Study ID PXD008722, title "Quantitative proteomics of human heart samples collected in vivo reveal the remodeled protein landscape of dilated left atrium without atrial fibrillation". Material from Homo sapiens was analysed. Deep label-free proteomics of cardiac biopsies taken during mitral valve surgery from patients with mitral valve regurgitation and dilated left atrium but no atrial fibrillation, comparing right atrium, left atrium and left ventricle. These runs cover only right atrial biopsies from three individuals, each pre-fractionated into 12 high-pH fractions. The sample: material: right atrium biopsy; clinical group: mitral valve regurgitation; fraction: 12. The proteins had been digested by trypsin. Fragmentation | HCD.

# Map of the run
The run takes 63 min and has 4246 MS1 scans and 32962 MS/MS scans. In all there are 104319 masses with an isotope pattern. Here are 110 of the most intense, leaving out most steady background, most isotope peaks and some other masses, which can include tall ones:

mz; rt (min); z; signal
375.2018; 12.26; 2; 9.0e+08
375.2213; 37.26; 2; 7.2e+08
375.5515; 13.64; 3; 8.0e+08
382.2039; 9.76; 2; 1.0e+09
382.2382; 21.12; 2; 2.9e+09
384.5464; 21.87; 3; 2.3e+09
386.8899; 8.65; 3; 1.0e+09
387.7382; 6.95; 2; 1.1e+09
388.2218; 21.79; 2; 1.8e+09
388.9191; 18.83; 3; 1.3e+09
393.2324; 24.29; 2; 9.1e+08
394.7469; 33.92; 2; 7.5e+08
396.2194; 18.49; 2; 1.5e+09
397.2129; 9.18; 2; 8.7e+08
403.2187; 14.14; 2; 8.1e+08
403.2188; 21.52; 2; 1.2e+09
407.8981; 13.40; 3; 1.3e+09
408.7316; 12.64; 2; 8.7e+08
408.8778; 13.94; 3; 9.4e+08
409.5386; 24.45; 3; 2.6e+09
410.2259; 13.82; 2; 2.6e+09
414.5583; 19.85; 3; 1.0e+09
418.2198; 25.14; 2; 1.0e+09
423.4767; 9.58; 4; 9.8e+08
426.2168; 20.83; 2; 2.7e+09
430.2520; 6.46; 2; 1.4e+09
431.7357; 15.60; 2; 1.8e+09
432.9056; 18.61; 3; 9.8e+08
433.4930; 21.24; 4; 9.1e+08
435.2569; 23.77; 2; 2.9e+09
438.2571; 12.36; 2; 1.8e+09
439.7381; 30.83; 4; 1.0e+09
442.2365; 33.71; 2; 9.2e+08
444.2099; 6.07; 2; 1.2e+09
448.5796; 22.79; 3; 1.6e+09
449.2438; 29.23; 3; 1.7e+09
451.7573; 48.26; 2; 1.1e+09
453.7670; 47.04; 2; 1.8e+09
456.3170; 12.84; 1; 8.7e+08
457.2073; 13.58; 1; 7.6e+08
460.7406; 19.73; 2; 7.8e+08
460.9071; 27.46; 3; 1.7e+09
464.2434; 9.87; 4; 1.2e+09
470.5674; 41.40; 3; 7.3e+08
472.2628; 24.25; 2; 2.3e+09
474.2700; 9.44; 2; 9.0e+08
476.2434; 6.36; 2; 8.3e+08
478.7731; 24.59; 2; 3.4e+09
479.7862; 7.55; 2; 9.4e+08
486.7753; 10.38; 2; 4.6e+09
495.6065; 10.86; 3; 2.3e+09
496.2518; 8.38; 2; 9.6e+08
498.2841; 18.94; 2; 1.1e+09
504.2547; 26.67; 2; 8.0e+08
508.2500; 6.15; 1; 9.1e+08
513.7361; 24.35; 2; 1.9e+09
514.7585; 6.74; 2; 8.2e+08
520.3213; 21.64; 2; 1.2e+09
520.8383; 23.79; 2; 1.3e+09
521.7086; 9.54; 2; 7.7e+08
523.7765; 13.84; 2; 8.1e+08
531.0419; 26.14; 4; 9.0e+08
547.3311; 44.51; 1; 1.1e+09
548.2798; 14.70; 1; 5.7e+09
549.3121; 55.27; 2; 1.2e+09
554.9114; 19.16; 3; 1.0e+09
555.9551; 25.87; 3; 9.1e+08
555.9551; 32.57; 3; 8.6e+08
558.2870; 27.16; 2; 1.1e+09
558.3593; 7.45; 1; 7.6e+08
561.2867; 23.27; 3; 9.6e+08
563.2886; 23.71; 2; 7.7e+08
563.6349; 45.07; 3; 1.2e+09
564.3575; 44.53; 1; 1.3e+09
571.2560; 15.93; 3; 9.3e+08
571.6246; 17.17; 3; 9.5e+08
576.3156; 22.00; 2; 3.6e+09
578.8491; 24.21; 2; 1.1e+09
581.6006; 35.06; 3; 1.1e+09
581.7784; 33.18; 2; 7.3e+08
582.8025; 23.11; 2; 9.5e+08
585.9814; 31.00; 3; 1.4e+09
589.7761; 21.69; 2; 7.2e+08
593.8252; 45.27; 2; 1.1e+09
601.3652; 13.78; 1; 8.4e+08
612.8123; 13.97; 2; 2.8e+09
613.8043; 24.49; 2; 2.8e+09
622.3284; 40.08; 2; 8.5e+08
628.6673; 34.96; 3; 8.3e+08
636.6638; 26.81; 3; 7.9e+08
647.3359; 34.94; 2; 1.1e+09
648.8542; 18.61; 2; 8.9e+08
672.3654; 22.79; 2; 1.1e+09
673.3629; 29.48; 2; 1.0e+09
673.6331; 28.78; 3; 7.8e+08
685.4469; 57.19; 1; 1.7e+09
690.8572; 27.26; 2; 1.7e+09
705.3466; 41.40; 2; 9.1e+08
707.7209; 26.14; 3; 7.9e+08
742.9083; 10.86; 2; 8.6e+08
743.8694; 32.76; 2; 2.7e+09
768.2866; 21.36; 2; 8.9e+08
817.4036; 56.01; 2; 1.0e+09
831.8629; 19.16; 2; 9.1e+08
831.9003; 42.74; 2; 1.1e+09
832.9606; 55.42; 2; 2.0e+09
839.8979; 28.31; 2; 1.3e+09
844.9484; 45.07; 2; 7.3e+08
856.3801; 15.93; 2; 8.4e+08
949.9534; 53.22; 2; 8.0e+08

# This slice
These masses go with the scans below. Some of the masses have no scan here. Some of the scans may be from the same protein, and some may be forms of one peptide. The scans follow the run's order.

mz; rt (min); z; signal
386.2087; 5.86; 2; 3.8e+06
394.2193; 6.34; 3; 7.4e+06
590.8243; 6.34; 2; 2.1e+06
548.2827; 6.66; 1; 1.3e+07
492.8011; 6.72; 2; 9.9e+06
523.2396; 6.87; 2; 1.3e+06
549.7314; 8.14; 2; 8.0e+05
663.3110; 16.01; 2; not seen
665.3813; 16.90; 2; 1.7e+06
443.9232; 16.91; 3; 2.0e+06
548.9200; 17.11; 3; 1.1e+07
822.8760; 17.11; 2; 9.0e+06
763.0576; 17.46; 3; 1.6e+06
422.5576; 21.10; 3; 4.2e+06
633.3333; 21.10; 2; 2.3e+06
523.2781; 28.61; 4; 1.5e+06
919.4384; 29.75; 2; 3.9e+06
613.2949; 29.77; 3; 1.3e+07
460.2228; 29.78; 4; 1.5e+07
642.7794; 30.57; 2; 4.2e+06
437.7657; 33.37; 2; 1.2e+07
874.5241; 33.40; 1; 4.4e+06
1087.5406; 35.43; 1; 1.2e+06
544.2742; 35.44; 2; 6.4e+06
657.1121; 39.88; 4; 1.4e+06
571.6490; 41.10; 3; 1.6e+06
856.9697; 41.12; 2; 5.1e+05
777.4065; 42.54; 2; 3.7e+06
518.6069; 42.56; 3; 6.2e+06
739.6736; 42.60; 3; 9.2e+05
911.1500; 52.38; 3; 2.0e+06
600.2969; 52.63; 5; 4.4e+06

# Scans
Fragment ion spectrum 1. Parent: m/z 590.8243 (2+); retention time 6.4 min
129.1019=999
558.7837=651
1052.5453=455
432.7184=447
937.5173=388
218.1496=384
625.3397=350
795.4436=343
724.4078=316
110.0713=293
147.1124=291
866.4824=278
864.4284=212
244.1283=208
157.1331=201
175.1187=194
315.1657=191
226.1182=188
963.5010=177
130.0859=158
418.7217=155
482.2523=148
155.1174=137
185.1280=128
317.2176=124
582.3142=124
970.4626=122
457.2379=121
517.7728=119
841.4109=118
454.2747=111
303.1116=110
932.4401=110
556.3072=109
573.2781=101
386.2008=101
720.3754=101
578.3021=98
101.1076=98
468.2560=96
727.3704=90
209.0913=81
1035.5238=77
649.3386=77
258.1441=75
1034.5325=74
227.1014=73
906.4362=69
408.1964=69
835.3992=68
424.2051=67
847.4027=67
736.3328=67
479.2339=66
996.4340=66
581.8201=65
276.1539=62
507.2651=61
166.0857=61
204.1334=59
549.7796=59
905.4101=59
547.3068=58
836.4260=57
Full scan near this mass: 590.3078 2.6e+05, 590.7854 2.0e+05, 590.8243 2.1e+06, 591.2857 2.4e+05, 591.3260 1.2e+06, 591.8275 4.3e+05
Likeliest peptide: KDAAAVGNHVAK
Reliability: 99%
Explained peaks:
- a(1), 101.1076
- Imm-H, 110.0713
- y(1)-18, 129.1019
- y(1)-17, 130.0859
- y(1), 147.1124
- y(2), 218.1496
- b(2)-18, 226.1182
- b(2)-17, 227.1014
- b(2), 244.1283
- b(3), 315.1657
- y(3), 317.2176
- b(4), 386.2008
- VGNH internal, 408.1964
- b(9)-17^2, 424.2051
- b(9)^2, 432.7184
- y(4), 454.2747
- b(5), 457.2379
- b(10)^2, 482.2523
- b(11)^2, 517.7728
- b(6), 556.3072
- precursor-18^2, 581.8201
- precursor-17^2, 582.3142
- y(6), 625.3397
- y(7), 724.4078
- b(8), 727.3704
- y(8), 795.4436
- b(9)-17, 847.4027
- b(9), 864.4284
- y(9), 866.4824
- y(10), 937.5173
- b(10), 963.5010
- b(11), 1034.5325
- y(11)-17, 1035.5238
- y(11), 1052.5453

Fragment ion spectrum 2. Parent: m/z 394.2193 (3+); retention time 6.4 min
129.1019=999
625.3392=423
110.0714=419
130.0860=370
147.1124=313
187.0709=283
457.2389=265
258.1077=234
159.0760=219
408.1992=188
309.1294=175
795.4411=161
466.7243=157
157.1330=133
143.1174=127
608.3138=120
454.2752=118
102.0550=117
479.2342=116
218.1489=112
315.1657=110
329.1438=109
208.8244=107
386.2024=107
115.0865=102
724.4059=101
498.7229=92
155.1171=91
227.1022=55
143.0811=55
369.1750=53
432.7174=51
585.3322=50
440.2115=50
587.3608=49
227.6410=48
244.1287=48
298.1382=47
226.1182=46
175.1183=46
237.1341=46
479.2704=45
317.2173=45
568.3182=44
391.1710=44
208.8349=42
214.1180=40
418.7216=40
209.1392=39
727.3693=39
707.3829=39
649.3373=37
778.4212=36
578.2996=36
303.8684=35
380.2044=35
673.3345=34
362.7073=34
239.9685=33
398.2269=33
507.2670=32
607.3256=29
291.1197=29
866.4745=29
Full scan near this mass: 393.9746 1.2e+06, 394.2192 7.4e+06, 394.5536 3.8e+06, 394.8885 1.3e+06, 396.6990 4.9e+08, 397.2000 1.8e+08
The same neutral mass as scan 1, in a different charge state and at about the same time. Shared peaks include that scan's y(1), y(2), y(3), y(4), y(6), y(7), y(8) and y(9).
Likeliest peptide: KDAAAVGNHVAK
Reliability: 99%
Explained peaks:
- Imm-H, 110.0714
- AA-28 internal, 115.0865
- y(1)-18, 129.1019
- y(1)-17, 130.0860
- AA internal, 143.0811
- y(1), 147.1124
- DA-28 internal, 159.0760
- DA internal, 187.0709
- HV-28 internal, 209.1392
- AAA internal, 214.1180
- y(2), 218.1489
- b(2)-18, 226.1182
- b(2)-17, 227.1022
- y(4)^2, 227.6410
- HV internal, 237.1341
- b(2), 244.1287
- DAA internal, 258.1077
- b(3)-17, 298.1382
- GNH internal, 309.1294
- b(3), 315.1657
- y(3), 317.2173
- DAAA internal, 329.1438
- y(7)^2, 362.7073
- b(4)-17, 369.1750
- b(4), 386.2024
- y(8)^2, 398.2269
- VGNH internal, 408.1992
- b(9)^2, 432.7174
- b(5)-17, 440.2115
- y(4), 454.2752
- b(5), 457.2389
- y(5), 568.3182
- y(6)-17, 608.3138
- y(6), 625.3392
- y(7)-17, 707.3829
- y(7), 724.4059
- b(8), 727.3693
- y(8)-17, 778.4212
- y(8), 795.4411
- y(9), 866.4745

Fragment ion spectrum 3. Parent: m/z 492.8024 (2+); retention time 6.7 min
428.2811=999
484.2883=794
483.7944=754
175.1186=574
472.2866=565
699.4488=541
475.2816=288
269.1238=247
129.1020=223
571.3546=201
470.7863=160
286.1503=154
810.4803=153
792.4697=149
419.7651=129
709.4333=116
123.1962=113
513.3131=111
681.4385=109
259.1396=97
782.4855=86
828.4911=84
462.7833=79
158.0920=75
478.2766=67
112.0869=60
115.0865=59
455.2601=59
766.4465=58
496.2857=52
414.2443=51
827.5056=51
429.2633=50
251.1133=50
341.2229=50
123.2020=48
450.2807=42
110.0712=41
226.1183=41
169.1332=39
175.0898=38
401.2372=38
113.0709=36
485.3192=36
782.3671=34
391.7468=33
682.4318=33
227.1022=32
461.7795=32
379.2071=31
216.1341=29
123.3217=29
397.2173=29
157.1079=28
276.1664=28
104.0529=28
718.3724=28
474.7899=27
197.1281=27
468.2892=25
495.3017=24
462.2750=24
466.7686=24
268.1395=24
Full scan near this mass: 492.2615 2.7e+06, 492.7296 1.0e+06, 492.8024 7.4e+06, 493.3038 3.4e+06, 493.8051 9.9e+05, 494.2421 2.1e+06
Likeliest peptide: ERKVPVTR
Reliability: 99%
Explained peaks:
- Imm-R-17, 112.0869
- y(1)-18, 157.1079
- y(1)-17, 158.0920
- VP-28 internal, 169.1332
- y(1), 175.1186
- VP internal, 197.1281
- y(2)-17, 259.1396
- b(2)-18, 268.1395
- b(2)-17, 269.1238
- y(2), 276.1664
- b(2), 286.1503
- y(6)-18^2, 341.2229
- b(3)-17, 397.2173
- b(3), 414.2443
- y(7)-17^2, 419.7651
- y(7)^2, 428.2811
- y(4)-17, 455.2601
- y(4), 472.2866
- precursor-18^2, 483.7944
- precursor-17^2, 484.2883
- a(4), 485.3192
- b(4)-18, 495.3017
- b(4)-17, 496.2857
- b(4), 513.3131
- y(5), 571.3546
- y(6)-18, 681.4385
- y(6), 699.4488
- b(6), 709.4333
- a(7), 782.4855
- b(7)-18, 792.4697
- b(7), 810.4803

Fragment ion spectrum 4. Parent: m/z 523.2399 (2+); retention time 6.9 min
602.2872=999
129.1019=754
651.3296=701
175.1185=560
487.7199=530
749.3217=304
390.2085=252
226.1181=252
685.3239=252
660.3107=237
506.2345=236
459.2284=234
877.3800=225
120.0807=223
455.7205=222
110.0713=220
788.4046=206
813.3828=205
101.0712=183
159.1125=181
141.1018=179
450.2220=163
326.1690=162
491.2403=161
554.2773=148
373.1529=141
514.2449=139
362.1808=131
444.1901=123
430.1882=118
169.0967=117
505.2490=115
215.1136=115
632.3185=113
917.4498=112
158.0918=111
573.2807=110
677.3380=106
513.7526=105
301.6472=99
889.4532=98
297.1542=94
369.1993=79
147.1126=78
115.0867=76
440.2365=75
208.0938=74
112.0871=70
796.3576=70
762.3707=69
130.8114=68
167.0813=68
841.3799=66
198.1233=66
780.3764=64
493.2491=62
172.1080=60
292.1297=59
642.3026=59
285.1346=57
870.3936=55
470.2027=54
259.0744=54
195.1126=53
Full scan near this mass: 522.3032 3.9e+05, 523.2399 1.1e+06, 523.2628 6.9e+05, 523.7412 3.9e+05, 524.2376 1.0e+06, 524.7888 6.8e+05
Likeliest peptide: APQM[Oxidation]PDSQR
Reliability: 99%
Explained peaks:
- Imm-Q, 101.0712
- Imm-R-17, 112.0871
- a(2), 141.1018
- y(1)-17, 158.0918
- b(2), 169.0967
- y(1), 175.1185
- b(3), 297.1542
- y(5)^2, 301.6472
- PQM[Oxidation] internal, 373.1529
- y(3), 390.2085
- y(7)-18^2, 430.1882
- b(4), 444.1901
- y(8)-64^2, 455.7205
- PQM[Oxidation]P internal, 470.2027
- y(8)^2, 487.7199
- precursor-64^2, 491.2403
- y(5), 602.2872
- y(6)-64, 685.3239
- y(6), 749.3217
- y(7)-64, 813.3828
- y(7), 877.3800

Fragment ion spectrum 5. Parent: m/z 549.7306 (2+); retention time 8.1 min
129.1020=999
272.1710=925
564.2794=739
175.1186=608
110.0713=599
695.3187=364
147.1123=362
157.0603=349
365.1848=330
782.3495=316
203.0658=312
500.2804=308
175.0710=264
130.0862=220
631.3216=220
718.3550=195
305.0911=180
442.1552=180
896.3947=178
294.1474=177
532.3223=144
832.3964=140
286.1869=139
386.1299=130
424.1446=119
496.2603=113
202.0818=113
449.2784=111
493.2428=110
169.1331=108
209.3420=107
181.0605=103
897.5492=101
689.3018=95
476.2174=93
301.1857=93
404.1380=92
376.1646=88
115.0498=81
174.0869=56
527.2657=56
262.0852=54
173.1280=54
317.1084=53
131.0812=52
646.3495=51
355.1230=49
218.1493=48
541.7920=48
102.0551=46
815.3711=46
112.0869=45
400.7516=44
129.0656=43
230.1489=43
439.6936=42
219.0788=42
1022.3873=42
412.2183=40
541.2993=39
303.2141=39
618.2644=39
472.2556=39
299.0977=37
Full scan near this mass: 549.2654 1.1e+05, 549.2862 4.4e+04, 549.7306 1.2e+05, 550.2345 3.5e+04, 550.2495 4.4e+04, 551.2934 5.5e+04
Likeliest peptide: SN[Deamidated]NSMAQAM[Oxidation]K
Reliability: 99%
Explained peaks:
- y(1)-18, 129.1020
- y(1)-17, 130.0862
- y(1), 147.1123
- a(2), 175.0710
- b(2), 203.0658
- y(2)-64, 230.1489
- y(2), 294.1474
- b(3)-18, 299.0977
- y(3)-64, 301.1857
- b(3), 317.1084
- y(3), 365.1848
- b(4)-18, 386.1299
- b(4), 404.1380
- y(8)-18^2, 439.6936
- y(4)-17, 476.2174
- y(4), 493.2428
- y(5)-64, 500.2804
- y(5), 564.2794
- y(6)-64, 631.3216
- y(6), 695.3187
- y(7)-64, 718.3550
- y(7), 782.3495
- y(8)-64, 832.3964
- y(8), 896.3947

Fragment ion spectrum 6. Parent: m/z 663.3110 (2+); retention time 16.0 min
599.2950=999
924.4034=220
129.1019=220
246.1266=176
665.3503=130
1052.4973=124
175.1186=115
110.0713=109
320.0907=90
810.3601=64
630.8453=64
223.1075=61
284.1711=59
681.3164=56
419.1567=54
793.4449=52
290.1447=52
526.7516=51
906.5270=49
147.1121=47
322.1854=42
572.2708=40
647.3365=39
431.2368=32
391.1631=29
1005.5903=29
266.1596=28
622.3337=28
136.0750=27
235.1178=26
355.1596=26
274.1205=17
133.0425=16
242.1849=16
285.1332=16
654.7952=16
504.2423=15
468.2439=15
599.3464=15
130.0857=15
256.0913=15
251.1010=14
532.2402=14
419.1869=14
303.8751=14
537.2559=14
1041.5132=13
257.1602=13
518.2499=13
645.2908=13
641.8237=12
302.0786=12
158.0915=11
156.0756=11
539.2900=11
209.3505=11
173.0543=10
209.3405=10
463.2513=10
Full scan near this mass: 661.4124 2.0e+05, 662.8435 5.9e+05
Likeliest peptide: C[Carbamidomethyl]LKNEYVEN[Deamidated]R
Reliability: 99%
Explained peaks:
- a(1), 133.0425
- Imm-Y, 136.0750
- y(1)-17, 158.0915
- y(1), 175.1186
- a(2), 246.1266
- b(2), 274.1205
- y(2), 290.1447
- y(3), 419.1869
- y(4), 518.2499
- y(8)^2, 526.7516
- precursor-17^2, 654.7952
- y(5), 681.3164
- y(6), 810.3601
- y(7), 924.4034
- y(8), 1052.4973

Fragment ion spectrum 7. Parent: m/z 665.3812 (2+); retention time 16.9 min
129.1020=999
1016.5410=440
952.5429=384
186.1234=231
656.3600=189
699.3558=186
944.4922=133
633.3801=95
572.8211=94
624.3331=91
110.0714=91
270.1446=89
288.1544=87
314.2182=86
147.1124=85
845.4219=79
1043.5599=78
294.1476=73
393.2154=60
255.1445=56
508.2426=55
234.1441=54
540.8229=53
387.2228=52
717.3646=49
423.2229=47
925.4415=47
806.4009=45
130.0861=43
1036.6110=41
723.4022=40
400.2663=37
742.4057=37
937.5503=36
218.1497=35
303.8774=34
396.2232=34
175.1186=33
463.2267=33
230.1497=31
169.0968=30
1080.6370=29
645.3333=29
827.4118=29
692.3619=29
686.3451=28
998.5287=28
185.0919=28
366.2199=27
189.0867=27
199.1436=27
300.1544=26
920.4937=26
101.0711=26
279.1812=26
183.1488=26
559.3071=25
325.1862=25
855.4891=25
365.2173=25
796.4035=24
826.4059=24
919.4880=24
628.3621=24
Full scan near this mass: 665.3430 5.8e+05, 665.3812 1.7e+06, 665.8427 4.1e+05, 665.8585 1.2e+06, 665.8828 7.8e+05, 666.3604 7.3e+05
Likeliest peptide: GKKPLNALDVM[Oxidation]K
Reliability: 99%
Explained peaks:
- y(1)-18, 129.1020
- y(1)-17, 130.0861
- y(1), 147.1124
- b(2)-17, 169.0968
- b(2), 186.1234
- y(2)-64, 230.1497
- y(2), 294.1476
- ALD internal, 300.1544
- b(3), 314.2182
- PLN internal, 325.1862
- y(3), 393.2154
- PLNA internal, 396.2232
- y(4), 508.2426
- y(10)-64^2, 540.8229
- y(10)^2, 572.8211
- PLNALD internal, 624.3331
- y(11)-17^2, 628.3621
- precursor-64^2, 633.3801
- y(6), 692.3619
- y(7)-64, 742.4057
- y(7), 806.4009
- y(8)-64, 855.4891
- y(8), 919.4880
- y(8) 13C, 920.4937
- b(9), 937.5503
- y(9)-64, 952.5429
- y(9)-18, 998.5287
- y(9), 1016.5410
- b(10), 1036.6110
- y(10)-64, 1080.6370

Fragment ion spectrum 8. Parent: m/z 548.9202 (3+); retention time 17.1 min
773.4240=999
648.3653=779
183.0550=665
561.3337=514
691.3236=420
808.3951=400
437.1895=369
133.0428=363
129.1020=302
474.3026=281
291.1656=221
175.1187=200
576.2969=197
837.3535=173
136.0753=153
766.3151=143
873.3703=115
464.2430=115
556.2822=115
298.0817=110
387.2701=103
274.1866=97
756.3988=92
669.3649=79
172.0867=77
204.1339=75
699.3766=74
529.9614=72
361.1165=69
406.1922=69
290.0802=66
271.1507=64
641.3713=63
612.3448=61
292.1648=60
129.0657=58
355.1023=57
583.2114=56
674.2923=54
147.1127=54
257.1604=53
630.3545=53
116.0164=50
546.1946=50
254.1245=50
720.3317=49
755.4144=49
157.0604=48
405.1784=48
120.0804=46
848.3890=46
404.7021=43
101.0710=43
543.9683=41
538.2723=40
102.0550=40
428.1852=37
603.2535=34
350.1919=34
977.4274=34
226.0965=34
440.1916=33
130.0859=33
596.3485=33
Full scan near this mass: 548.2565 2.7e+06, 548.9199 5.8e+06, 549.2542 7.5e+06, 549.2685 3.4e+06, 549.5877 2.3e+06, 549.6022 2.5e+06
Likeliest peptide: YKC[Carbamidomethyl]EAGGAC[Carbamidomethyl]SSSIVR
Reliability: 99%
Explained peaks:
- Imm-E, 102.0550
- Imm-C(cam), 133.0428
- Imm-Y, 136.0753
- y(1), 175.1187
- y(2)-17, 257.1604
- y(2), 274.1866
- b(2), 292.1648
- C[Carbamidomethyl]EA internal, 361.1165
- y(3), 387.2701
- y(7)^2, 404.7021
- y(4), 474.3026
- y(5), 561.3337
- y(6)-18, 630.3545
- y(6), 648.3653
- b(7), 766.3151
- y(7), 808.3951
- b(8), 837.3535

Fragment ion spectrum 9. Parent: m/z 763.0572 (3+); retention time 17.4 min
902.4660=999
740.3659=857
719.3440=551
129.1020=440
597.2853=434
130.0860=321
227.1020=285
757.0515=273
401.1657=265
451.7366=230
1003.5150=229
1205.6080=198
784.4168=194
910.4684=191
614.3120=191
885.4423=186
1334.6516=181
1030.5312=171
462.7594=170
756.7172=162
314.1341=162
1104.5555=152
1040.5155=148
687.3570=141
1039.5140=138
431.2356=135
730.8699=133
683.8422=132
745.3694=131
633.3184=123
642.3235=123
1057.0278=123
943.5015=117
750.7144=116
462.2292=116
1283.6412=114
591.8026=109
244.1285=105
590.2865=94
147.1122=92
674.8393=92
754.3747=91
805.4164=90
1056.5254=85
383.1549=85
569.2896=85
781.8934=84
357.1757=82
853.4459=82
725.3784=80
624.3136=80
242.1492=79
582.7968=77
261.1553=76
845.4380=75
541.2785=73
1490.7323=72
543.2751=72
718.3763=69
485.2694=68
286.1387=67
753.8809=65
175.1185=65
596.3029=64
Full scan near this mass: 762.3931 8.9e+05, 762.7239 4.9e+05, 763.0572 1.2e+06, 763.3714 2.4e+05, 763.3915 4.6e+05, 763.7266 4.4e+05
Likeliest peptide: APLRSFTETPAYFASKDGISK selected as M+1
Reliability: 40%
Explained peaks:
- y(1)-18, 129.1020
- y(1)-17, 130.0860
- y(1), 147.1122
- DGI internal, 286.1387
- b(8)^2, 451.7366
- y(12)-18^2, 633.3184
- y(12)^2, 642.3235
- y(13)-18^2, 683.8422
- precursor-18^3, 756.7172
- precursor-17^3, 757.0515
- b(8)-17, 885.4423
- b(8), 902.4660
- b(9), 1003.5150
- y(12), 1283.6412
- b(12), 1334.6516

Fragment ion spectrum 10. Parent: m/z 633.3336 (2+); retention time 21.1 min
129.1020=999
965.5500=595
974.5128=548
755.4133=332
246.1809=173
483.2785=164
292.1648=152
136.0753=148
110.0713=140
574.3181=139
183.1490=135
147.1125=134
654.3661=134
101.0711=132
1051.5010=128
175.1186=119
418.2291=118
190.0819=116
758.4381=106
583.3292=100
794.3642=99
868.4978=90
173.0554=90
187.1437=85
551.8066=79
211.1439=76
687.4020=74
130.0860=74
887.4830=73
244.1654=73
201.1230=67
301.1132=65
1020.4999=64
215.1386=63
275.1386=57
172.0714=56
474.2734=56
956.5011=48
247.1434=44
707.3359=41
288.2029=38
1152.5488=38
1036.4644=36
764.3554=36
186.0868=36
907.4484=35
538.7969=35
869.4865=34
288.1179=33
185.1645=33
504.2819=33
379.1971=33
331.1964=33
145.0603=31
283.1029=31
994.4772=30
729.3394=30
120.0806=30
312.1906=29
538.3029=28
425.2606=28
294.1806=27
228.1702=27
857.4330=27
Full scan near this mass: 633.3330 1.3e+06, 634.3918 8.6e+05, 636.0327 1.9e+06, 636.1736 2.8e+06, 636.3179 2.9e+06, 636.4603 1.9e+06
Likeliest peptide: DGQPLTASAHIR
Reliability: 99%
Explained peaks:
- Imm-Q, 101.0711
- Imm-H, 110.0713
- a(2), 145.0603
- b(2), 173.0554
- y(1), 175.1186
- b(3)-18, 283.1029
- y(2), 288.2029
- PLT-18 internal, 294.1806
- b(3), 301.1132
- PLT internal, 312.1906
- y(3), 425.2606
- y(9)-18^2, 474.2734
- y(9)^2, 483.2785
- y(10)-18^2, 538.3029
- y(10)-17^2, 538.7969
- y(5), 583.3292
- y(6), 654.3661
- y(7), 755.4133
- y(8), 868.4978
- y(9), 965.5500

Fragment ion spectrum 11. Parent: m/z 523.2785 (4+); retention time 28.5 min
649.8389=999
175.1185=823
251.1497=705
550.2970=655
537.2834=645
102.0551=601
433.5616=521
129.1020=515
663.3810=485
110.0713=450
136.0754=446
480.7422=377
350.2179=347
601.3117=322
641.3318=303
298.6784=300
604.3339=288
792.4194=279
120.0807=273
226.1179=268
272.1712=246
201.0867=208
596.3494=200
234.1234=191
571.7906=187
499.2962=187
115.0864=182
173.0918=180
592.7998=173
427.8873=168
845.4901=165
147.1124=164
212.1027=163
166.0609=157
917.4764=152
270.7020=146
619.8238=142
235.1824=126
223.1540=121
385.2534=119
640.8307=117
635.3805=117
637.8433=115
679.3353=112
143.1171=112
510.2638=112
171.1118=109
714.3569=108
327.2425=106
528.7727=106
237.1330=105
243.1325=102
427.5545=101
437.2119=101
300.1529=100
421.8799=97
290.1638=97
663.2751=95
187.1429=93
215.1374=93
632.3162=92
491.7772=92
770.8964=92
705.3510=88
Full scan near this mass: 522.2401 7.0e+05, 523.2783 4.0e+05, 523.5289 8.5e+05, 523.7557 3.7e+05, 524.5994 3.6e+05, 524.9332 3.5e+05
Likeliest peptide: LHVAELEPQISERPC[Carbamidomethyl]RR
Reliability: 99%
Explained peaks:
- Imm-E, 102.0551
- Imm-H, 110.0713
- VA-28 internal, 143.1171
- VA internal, 171.1118
- AE-28 internal, 173.0918
- y(1), 175.1185
- AE internal, 201.0867
- EL-28 internal, 215.1374
- a(2), 223.1540
- PQ internal, 226.1179
- HV internal, 237.1330
- EL internal, 243.1325
- b(2), 251.1497
- VAE internal, 300.1529
- b(3), 350.2179
- y(10)^3, 433.5616
- HVAE internal, 437.2119
- y(7)^2, 480.7422
- y(8)-17^2, 528.7727
- y(8)^2, 537.2834
- b(5), 550.2970
- y(9)-17^2, 592.7998
- y(9)^2, 601.3117
- y(10)-18^2, 640.8307
- y(10)-17^2, 641.3318
- y(10)^2, 649.8389
- b(6), 663.3810
- y(11)-18^2, 705.3510
- y(11)^2, 714.3569
- y(12)^2, 770.8964
- b(7), 792.4194

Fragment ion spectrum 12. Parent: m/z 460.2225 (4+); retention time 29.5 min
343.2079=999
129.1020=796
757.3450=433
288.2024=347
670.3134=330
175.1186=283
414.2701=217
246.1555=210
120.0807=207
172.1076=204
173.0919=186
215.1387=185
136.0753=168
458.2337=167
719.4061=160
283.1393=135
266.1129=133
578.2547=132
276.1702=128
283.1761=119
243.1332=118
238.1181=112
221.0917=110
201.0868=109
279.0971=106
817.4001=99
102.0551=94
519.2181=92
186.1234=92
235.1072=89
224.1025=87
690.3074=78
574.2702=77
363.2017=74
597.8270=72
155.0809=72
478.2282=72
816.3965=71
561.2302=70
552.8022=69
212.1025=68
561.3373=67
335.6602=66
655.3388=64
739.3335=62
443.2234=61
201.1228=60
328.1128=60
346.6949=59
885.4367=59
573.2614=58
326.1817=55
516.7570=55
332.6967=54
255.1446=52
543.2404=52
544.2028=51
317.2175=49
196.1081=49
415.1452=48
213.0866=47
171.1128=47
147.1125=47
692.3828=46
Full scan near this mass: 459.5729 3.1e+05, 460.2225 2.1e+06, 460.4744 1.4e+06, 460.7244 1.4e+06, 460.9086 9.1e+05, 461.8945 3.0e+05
Likeliest peptide: NGKYDLDFKSPDDPAR
Reliability: 99%
Explained peaks:
- Imm-F, 120.0807
- Imm-Y, 136.0753
- y(3)^2, 172.1076
- y(1), 175.1186
- GK internal, 186.1234
- PD internal, 213.0866
- y(2), 246.1555
- FK internal, 276.1702
- YD internal, 279.0971
- b(3)-17, 283.1393
- y(3)-17, 326.1817
- PDD internal, 328.1128
- y(6)^2, 335.6602
- y(3), 343.2079
- FKS internal, 363.2017
- SPDD internal, 415.1452
- y(8)^2, 443.2234
- y(4), 458.2337
- DFKS internal, 478.2282
- y(9)^2, 516.7570
- b(5)-17, 561.2302
- y(5), 573.2614
- y(10)^2, 574.2702
- b(5), 578.2547
- y(6), 670.3134
- y(7)-18, 739.3335
- y(7), 757.3450
- y(8), 885.4367

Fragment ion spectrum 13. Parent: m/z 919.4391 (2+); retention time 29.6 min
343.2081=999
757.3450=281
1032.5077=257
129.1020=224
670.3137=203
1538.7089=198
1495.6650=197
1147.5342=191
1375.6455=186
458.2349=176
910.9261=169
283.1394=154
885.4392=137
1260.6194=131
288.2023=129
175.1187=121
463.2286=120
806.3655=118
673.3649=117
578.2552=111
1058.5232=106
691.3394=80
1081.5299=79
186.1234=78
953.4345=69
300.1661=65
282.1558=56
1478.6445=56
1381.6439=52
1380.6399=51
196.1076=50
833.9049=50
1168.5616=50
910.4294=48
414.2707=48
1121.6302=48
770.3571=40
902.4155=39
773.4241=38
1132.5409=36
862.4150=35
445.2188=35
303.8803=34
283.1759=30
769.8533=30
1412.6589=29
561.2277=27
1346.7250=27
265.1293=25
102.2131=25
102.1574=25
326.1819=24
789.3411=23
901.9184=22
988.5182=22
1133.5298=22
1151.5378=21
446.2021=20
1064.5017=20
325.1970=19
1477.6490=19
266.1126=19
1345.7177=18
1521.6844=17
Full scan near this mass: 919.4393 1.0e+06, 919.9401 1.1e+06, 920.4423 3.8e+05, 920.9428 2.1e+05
The same neutral mass as scan 12, in a different charge state and at about the same time. The peaks in common include scan 12's b(5), y(1), y(3), y(4), y(6), y(7) and y(8).
Likeliest peptide: NGKYDLDFKSPDDPAR
Reliability: 99%
Explained peaks:
- y(1), 175.1187
- GK internal, 186.1234
- b(3)-18, 282.1558
- b(3)-17, 283.1394
- b(3), 300.1661
- y(3)-18, 325.1970
- y(3)-17, 326.1819
- y(3), 343.2081
- b(4)-18, 445.2188
- b(4)-17, 446.2021
- y(4), 458.2349
- b(4), 463.2286
- b(5)-17, 561.2277
- b(5), 578.2552
- y(6), 670.3137
- b(6), 691.3394
- y(7), 757.3450
- y(13)^2, 769.8533
- y(13)^2 13C, 770.3571
- b(7)-17, 789.3411
- b(7), 806.3655
- y(14)^2, 833.9049
- y(15)^2, 862.4150
- y(8), 885.4392
- precursor-18^2, 910.4294
- precursor-17^2, 910.9261
- b(8), 953.4345
- y(9), 1032.5077
- b(9)-17, 1064.5017
- b(9), 1081.5299
- y(10), 1147.5342
- b(10)-17, 1151.5378
- b(10), 1168.5616
- y(11), 1260.6194
- y(12), 1375.6455
- b(12), 1380.6399
- b(12) 13C, 1381.6439
- b(13)-18, 1477.6490
- b(13)-17, 1478.6445
- b(13), 1495.6650
- y(13)-17, 1521.6844
- y(13), 1538.7089

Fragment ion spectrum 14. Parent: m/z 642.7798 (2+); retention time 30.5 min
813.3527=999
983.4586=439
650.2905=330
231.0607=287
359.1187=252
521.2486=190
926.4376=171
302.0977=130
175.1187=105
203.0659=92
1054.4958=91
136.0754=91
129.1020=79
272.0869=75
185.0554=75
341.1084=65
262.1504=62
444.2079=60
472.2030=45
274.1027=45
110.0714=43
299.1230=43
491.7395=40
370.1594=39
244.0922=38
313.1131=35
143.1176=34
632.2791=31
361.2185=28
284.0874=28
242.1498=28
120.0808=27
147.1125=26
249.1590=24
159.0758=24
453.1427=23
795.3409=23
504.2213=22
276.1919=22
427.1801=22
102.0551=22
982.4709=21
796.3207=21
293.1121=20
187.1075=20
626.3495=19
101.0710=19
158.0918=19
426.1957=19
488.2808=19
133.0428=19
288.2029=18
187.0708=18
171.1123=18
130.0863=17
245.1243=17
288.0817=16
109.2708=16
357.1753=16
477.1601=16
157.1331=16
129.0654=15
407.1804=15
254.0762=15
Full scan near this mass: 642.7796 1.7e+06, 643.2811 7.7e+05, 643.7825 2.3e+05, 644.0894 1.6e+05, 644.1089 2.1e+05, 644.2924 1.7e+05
Likeliest peptide: DDAGLYEC[Carbamidomethyl]VSR
Reliability: 99%
Explained peaks:
- AG-28 internal, 101.0710
- Imm-E, 102.0551
- AG internal, 129.0654
- Imm-C(cam), 133.0428
- Imm-Y, 136.0754
- GL-28 internal, 143.1176
- y(1)-17, 158.0918
- DA-28 internal, 159.0758
- GL internal, 171.1123
- y(1), 175.1187
- DA internal, 187.0708
- VS internal, 187.1075
- a(2), 203.0659
- b(2), 231.0607
- AGL internal, 242.1498
- DAG internal, 244.0922
- y(2)-17, 245.1243
- y(2), 262.1504
- a(3), 274.1027
- b(3)-18, 284.0874
- YE internal, 293.1121
- b(3), 302.0977
- b(4)-18, 341.1084
- DAGL internal, 357.1753
- b(4), 359.1187
- y(3), 361.2185
- y(6)^2, 407.1804
- a(5), 444.2079
- YEC[Carbamidomethyl] internal, 453.1427
- b(5), 472.2030
- y(4)-17, 504.2213
- y(4), 521.2486
- y(5)-18, 632.2791
- y(5), 650.2905
- y(6)-18, 795.3409
- y(6)-17, 796.3207
- y(6), 813.3527
- y(7), 926.4376
- y(8), 983.4586
- y(9), 1054.4958

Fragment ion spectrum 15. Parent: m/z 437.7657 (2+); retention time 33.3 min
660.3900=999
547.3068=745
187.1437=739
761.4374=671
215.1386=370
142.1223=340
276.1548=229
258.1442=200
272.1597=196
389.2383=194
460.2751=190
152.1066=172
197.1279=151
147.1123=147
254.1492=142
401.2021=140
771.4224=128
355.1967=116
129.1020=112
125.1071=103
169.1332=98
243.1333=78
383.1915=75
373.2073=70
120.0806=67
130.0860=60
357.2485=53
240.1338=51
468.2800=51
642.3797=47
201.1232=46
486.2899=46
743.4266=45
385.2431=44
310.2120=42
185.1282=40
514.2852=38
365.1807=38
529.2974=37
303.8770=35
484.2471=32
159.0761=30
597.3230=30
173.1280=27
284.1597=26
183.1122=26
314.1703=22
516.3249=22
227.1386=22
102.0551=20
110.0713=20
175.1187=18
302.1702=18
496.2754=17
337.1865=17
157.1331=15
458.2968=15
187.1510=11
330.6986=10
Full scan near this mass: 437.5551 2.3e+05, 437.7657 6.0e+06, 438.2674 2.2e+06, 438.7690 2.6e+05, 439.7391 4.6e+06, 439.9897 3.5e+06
Likeliest peptide: LTISALEK
Reliability: 99%
Explained peaks:
- Imm-E, 102.0551
- y(1)-18, 129.1020
- y(1)-17, 130.0860
- y(1), 147.1123
- AL-28 internal, 157.1331
- SA internal, 159.0761
- IS-28 internal, 173.1280
- IS-18 internal, 183.1122
- AL internal, 185.1282
- a(2), 187.1437
- b(2)-18, 197.1279
- IS internal, 201.1232
- b(2), 215.1386
- LE internal, 243.1333
- ISA-18 internal, 254.1492
- y(2)-18, 258.1442
- ISA internal, 272.1597
- y(2), 276.1548
- TIS-18 internal, 284.1597
- TIS internal, 302.1702
- b(3)-18, 310.2120
- ALE internal, 314.1703
- y(6)^2, 330.6986
- TISA internal, 373.2073
- ISAL internal, 385.2431
- y(3), 389.2383
- SALE internal, 401.2021
- a(5), 458.2968
- y(4), 460.2751
- b(5)-18, 468.2800
- b(5), 486.2899
- y(5)-18, 529.2974
- y(5), 547.3068
- y(6)-18, 642.3797
- y(6), 660.3900
- y(7)-18, 743.4266
- y(7), 761.4374

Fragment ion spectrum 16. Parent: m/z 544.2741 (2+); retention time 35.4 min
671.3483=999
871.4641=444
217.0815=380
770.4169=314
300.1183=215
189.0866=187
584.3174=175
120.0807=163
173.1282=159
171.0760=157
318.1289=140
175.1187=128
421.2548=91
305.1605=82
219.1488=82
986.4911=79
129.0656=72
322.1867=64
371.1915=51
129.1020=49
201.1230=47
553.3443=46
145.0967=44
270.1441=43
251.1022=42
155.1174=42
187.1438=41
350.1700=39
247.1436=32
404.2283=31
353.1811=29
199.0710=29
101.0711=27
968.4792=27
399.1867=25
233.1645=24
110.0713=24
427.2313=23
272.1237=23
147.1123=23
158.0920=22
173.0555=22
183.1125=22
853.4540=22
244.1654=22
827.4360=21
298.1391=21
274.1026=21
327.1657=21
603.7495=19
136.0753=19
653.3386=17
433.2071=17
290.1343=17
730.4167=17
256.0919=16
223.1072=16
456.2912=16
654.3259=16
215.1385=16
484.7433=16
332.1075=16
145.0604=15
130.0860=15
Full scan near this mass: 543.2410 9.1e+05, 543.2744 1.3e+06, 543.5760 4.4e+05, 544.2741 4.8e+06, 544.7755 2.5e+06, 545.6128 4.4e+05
Likeliest peptide: TDTVSYVFR
Reliability: 99%
Explained peaks:
- Imm-F, 120.0807
- Imm-Y, 136.0753
- y(1)-17, 158.0920
- TV-28 internal, 173.1282
- y(1), 175.1187
- TV-18 internal, 183.1125
- a(2), 189.0866
- b(2)-18, 199.0710
- TV internal, 201.1230
- b(2), 217.0815
- VF-28 internal, 219.1488
- SY-28 internal, 223.1072
- VF internal, 247.1436
- SY internal, 251.1022
- a(3), 290.1343
- b(3)-18, 300.1183
- y(2)-17, 305.1605
- b(3), 318.1289
- y(2), 322.1867
- VSY internal, 350.1700
- b(4)-18, 399.1867
- y(3)-17, 404.2283
- y(3), 421.2548
- y(7)-18^2, 427.2313
- y(8)-18^2, 484.7433
- y(4), 584.3174
- y(5)-18, 653.3386
- y(5)-17, 654.3259
- y(5), 671.3483
- y(6), 770.4169
- y(7)-18, 853.4540
- y(7), 871.4641
- y(8)-18, 968.4792
- y(8), 986.4911

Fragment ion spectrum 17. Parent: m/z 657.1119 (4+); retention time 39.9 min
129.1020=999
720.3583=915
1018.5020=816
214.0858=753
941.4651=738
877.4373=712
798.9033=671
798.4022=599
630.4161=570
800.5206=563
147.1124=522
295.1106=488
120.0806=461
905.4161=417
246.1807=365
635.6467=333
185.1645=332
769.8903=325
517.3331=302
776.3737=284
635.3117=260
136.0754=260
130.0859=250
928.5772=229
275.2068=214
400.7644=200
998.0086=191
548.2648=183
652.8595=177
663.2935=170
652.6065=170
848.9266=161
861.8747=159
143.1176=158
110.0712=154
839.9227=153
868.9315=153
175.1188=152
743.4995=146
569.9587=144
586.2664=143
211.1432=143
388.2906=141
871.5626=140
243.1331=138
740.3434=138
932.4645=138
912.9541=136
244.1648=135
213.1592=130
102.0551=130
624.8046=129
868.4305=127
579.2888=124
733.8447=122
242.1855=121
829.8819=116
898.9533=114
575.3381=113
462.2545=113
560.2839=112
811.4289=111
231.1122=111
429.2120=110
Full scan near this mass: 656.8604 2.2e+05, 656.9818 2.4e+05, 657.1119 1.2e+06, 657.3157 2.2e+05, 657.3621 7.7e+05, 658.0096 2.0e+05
Likeliest peptide: none found
Part of the spectrum fits: FM[Oxidation]IELDGTENK/2 at m/z 656.81, with y(1) 147.1124, b(2) 295.1106, y(5) 548.2648, y(6) 663.2935, y(7) 776.3737, y(8) 905.4161, y(9) 1018.5020

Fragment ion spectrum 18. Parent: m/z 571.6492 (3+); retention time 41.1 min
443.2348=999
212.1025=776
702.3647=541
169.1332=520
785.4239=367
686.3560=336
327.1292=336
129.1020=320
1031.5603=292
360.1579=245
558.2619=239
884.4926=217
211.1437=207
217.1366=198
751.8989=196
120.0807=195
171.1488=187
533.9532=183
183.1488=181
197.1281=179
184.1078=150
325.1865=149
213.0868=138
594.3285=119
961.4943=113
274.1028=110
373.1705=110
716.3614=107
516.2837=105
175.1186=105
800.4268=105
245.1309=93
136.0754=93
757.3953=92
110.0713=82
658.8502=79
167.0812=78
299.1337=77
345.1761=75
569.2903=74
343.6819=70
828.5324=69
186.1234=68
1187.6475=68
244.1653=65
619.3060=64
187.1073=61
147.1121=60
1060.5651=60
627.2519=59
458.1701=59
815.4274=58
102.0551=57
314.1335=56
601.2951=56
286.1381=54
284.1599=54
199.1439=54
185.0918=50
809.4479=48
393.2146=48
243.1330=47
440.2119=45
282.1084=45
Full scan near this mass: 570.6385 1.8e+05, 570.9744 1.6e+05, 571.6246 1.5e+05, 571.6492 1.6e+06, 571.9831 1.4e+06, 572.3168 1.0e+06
Likeliest peptide: LPVSEGVFVVKDPNGR
Reliability: 99%
Explained peaks:
- Imm-E, 102.0551
- Imm-F, 120.0807
- PV-28 internal, 169.1332
- VV-28 internal, 171.1488
- y(1), 175.1186
- a(2), 183.1488
- PN-28 internal, 184.1078
- DP-28 internal, 185.0918
- VS internal, 187.1073
- PV internal, 197.1281
- VV internal, 199.1439
- b(2), 211.1437
- PN internal, 212.1025
- DP internal, 213.0868
- SEG internal, 274.1028
- PVS internal, 284.1599
- EGV internal, 286.1381
- DPN internal, 327.1292
- y(6)^2, 343.6819
- VSEG internal, 373.1705
- y(7)^2, 393.2146
- y(4), 443.2348
- y(9)^2, 516.2837
- y(15)^3, 533.9532
- y(5), 558.2619
- PVSEGV internal, 569.2903
- y(11)^2, 594.3285
- y(12)^2, 658.8502
- y(6), 686.3560
- y(13)^2, 702.3647
- y(14)^2, 751.8989
- y(7), 785.4239
- y(15)^2, 800.4268
- y(8), 884.4926
- y(9), 1031.5603
- y(11), 1187.6475

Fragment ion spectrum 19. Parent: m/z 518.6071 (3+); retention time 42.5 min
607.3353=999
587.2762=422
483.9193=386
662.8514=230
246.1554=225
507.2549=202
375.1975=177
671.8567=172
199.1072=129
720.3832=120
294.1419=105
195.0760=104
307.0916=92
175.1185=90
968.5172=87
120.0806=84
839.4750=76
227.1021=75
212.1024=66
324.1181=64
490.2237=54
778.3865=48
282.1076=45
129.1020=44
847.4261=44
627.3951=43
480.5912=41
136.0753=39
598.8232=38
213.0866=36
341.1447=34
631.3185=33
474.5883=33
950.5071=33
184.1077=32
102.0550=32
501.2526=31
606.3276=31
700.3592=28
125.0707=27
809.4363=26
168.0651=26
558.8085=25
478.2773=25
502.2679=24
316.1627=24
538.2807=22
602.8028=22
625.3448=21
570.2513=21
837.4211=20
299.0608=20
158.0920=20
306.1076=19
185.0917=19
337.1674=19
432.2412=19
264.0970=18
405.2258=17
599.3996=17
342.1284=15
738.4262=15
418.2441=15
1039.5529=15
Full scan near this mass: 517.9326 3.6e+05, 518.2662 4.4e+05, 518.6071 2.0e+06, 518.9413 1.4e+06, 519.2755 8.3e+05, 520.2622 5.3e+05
Likeliest peptide: NPEPLRFLPDEAR
Reliability: 99%
Explained peaks:
- Imm-E, 102.0550
- Imm-F, 120.0806
- y(1)-17, 158.0920
- y(1), 175.1185
- a(2), 184.1077
- PD-28 internal, 185.0917
- b(2)-17, 195.0760
- PE-28 internal, 199.1072
- b(2), 212.1024
- PD internal, 213.0866
- PE internal, 227.1021
- y(2), 246.1554
- y(5)^2, 294.1419
- b(3)-17, 324.1181
- b(3), 341.1447
- PDE internal, 342.1284
- y(3), 375.1975
- y(10)^3, 405.2258
- y(12)^3, 480.5912
- y(4), 490.2237
- y(8)^2, 502.2679
- y(9)^2, 558.8085
- y(5)-17, 570.2513
- y(5), 587.2762
- y(10)-17^2, 598.8232
- y(10)^2, 607.3353
- PLRFL internal, 627.3951
- y(11)-18^2, 662.8514
- y(11)^2, 671.8567
- y(6), 700.3592
- y(12)^2, 720.3832
- b(7)-17, 837.4211
- y(7), 847.4261
- b(8)-17, 950.5071

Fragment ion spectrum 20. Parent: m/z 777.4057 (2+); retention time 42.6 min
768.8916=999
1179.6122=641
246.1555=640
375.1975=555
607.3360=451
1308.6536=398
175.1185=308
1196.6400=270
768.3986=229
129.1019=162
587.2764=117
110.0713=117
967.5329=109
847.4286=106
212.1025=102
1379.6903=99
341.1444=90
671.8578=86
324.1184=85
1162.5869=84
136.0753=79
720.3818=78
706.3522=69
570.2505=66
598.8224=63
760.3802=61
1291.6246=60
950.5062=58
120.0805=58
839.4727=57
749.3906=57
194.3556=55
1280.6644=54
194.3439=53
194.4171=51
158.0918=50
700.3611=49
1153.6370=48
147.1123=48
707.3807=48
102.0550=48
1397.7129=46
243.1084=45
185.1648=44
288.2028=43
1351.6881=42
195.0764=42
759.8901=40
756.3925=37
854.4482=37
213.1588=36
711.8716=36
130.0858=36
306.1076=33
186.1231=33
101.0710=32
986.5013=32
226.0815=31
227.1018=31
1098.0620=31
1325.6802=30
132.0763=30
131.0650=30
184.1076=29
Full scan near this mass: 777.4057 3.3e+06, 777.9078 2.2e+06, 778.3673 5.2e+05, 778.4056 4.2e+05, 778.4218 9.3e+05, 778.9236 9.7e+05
Same neutral mass as scan 19, in a different charge state and at about the same time. The peaks in common include that scan's y(2), y(3), y(5), y(6), y(7), y(10)^2, y(11)^2 and y(12)^2.
Likeliest peptide: NPEPLRFLPDEAR
Reliability: 99%
Explained peaks:
- Imm-E, 102.0550
- Imm-F, 120.0805
- y(1)-17, 158.0918
- y(1), 175.1185
- a(2), 184.1076
- b(2)-17, 195.0764
- b(2), 212.1025
- PE internal, 227.1018
- y(2), 246.1555
- b(3)-17, 324.1184
- b(3), 341.1444
- y(3), 375.1975
- y(5)-17, 570.2505
- y(5), 587.2764
- y(10)-17^2, 598.8224
- y(10)^2, 607.3360
- y(11)^2, 671.8578
- y(6), 700.3611
- b(6), 707.3807
- y(12)-17^2, 711.8716
- y(12)^2, 720.3818
- precursor-18^2, 768.3986
- precursor-17^2, 768.8916
- y(7), 847.4286
- b(7), 854.4482
- b(8)-17, 950.5062
- b(8), 967.5329
- y(8)-17, 986.5013
- b(10)-17, 1162.5869
- b(10), 1179.6122
- y(10)-17, 1196.6400
- a(11), 1280.6644
- b(11)-17, 1291.6246
- b(11), 1308.6536
- y(11)-17, 1325.6802
- a(12), 1351.6881
- b(12), 1379.6903

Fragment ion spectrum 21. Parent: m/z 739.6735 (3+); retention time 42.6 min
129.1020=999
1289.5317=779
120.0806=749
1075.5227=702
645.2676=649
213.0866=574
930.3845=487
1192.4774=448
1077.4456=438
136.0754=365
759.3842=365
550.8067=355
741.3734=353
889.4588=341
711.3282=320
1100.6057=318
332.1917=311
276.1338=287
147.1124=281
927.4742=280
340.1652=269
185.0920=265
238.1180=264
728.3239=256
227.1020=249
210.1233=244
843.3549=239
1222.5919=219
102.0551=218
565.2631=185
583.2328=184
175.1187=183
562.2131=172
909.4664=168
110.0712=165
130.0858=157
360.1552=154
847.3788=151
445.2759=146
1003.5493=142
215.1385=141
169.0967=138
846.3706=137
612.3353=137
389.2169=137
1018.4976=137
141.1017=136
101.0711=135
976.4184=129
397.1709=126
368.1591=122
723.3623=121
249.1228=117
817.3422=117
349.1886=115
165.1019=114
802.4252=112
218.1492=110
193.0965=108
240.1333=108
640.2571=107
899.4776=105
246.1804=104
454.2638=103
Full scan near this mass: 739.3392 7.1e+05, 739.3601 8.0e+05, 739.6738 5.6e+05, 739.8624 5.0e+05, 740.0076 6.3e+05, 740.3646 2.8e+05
Likeliest peptide: ETKLSAEPAPDFSDYSEMAK selected as M+1
Reliability: 99%
Explained peaks:
- a(1), 102.0551
- Imm-F, 120.0806
- y(1)-18, 129.1020
- y(1)-17, 130.0858
- Imm-Y, 136.0754
- PA-28 internal, 141.1017
- y(1), 147.1124
- PA internal, 169.0967
- b(2)-18, 213.0866
- y(2), 218.1492
- EP internal, 227.1020
- y(3), 349.1886
- PDF internal, 360.1552
- b(4)-18, 454.2638
- PDFSD internal, 562.2131
- y(5), 565.2631
- b(6)-18, 612.3353
- y(11)^2, 645.2676
- y(6), 728.3239
- b(7)-18, 741.3734
- b(7), 759.3842
- y(7), 843.3549
- a(9), 899.4776
- b(9)-18, 909.4664
- b(9), 927.4742
- y(8), 930.3845
- y(9), 1077.4456
- y(10), 1192.4774
- y(11), 1289.5317

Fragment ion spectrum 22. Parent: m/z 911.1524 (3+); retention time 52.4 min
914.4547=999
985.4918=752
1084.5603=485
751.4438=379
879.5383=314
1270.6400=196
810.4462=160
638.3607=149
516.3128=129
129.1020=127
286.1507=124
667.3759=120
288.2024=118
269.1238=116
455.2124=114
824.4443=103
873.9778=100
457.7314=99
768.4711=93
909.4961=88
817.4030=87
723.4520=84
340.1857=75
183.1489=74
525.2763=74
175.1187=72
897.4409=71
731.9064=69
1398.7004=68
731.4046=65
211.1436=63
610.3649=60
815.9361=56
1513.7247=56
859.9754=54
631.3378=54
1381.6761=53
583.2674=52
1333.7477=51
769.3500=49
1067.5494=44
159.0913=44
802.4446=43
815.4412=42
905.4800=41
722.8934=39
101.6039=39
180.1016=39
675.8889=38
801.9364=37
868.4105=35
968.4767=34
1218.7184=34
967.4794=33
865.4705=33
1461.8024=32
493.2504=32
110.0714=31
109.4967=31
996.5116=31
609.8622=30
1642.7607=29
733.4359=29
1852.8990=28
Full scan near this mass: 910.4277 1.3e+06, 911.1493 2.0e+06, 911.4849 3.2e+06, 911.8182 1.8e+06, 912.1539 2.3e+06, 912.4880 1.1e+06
Likeliest peptide: ERPAAIIKPLEDQWVAPGEDVELR
Reliability: 99%
Explained peaks:
- Imm-W, 159.0913
- y(1), 175.1187
- PL-28 internal, 183.1489
- PL internal, 211.1436
- b(2)-17, 269.1238
- b(2), 286.1507
- y(2), 288.2024
- PLE internal, 340.1857
- PLED internal, 455.2124
- y(8)^2, 457.7314
- y(9)^2, 493.2504
- y(4), 516.3128
- b(5), 525.2763
- PLEDQ internal, 583.2674
- b(11)^2, 609.8622
- a(6), 610.3649
- y(5), 631.3378
- b(6), 638.3607
- b(12)^2, 667.3759
- b(13)-17^2, 722.8934
- a(7), 723.4520
- b(13)^2, 731.4046
- b(13)^2 13C, 731.9064
- b(7)-18, 733.4359
- b(7), 751.4438
- PLEDQW internal, 769.3500
- b(14)-18^2, 815.4412
- b(14)-17^2, 815.9361
- y(7), 817.4030
- b(14)^2, 824.4443
- b(15)-17^2, 865.4705
- b(15)^2, 873.9778
- b(8), 879.5383
- precursor-17^3, 905.4800
- b(16)^2, 909.4961
- y(8), 914.4547
- y(9)-18, 967.4794
- y(9)-18 13C, 968.4767
- y(9), 985.4918
- y(10), 1084.5603
- b(11), 1218.7184
- y(11), 1270.6400
- b(12), 1333.7477
- y(12)-17, 1381.6761
- y(12), 1398.7004
- b(13), 1461.8024
- y(13), 1513.7247
- y(14), 1642.7607
- y(16), 1852.8990

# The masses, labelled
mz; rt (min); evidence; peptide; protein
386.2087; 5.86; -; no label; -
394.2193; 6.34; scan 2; KDAAAVGNHVAK; NAE1
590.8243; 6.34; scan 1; KDAAAVGNHVAK; NAE1
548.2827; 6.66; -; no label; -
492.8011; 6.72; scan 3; ERKVPVTR; COQ8A
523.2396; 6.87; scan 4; APQM[Oxidation]PDSQR; SYNPO2
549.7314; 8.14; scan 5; SN[Deamidated]NSMAQAM[Oxidation]K; CHMP2A
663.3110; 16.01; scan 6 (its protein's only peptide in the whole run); C[Carbamidomethyl]LKNEYVEN[Deamidated]R; CMC2 (rests on one peptide)
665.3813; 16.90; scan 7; GKKPLNALDVM[Oxidation]K; SYNPO2
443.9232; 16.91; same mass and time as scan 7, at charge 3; GKKPLNALDVM[Oxidation]K; SYNPO2
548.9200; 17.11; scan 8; YKC[Carbamidomethyl]EAGGAC[Carbamidomethyl]SSSIVR; OBSCN
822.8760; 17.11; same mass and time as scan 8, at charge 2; YKC[Carbamidomethyl]EAGGAC[Carbamidomethyl]SSSIVR; OBSCN
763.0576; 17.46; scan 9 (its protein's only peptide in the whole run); APLRSFTETPAYFASKDGISK selected as M+1 (only a guess); CLPX, if the peptide is right (rests on one peptide)
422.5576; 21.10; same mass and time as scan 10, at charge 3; DGQPLTASAHIR; OBSCN
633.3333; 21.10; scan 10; DGQPLTASAHIR; OBSCN
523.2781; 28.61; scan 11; LHVAELEPQISERPC[Carbamidomethyl]RR; OBSCN
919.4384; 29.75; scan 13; NGKYDLDFKSPDDPAR; ENO3
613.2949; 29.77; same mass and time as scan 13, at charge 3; NGKYDLDFKSPDDPAR; ENO3
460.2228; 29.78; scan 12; NGKYDLDFKSPDDPAR; ENO3
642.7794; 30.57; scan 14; DDAGLYEC[Carbamidomethyl]VSR; OBSCN
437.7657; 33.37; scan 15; LTISALEK; OBSCN
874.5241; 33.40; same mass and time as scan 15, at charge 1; LTISALEK; OBSCN
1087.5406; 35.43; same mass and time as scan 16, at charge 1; TDTVSYVFR; OBSCN
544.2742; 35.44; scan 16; TDTVSYVFR; OBSCN
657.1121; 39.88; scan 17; no label; -
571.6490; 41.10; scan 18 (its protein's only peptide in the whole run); LPVSEGVFVVKDPNGR; MAN2B1 (rests on one peptide)
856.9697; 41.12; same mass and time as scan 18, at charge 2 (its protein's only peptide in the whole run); LPVSEGVFVVKDPNGR; MAN2B1 (rests on one peptide)
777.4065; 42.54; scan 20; NPEPLRFLPDEAR; NDUFC2 (or a close relative)
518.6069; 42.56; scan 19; NPEPLRFLPDEAR; NDUFC2 (or a close relative)
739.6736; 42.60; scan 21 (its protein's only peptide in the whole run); ETKLSAEPAPDFSDYSEMAK selected as M+1; RTN4 (rests on one peptide)
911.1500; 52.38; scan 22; ERPAAIIKPLEDQWVAPGEDVELR; OBSCN
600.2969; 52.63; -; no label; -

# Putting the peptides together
- Scans 4 and 7: 2 peptides of Synaptopodin-2 (SYNPO2, Q9UMS6). These scans cover residues 167-175 and 955-966 of its 1093 residues.
- Scans 8, 10, 11, 14, 15, 16 and 22: 7 peptides of Obscurin (OBSCN, Q5VST9). These scans cover residues 771-781, 1709-1725, 2824-2847, 2972-2979, 3165-3179, 5297-5308 and 5940-5948 of its 7968 residues.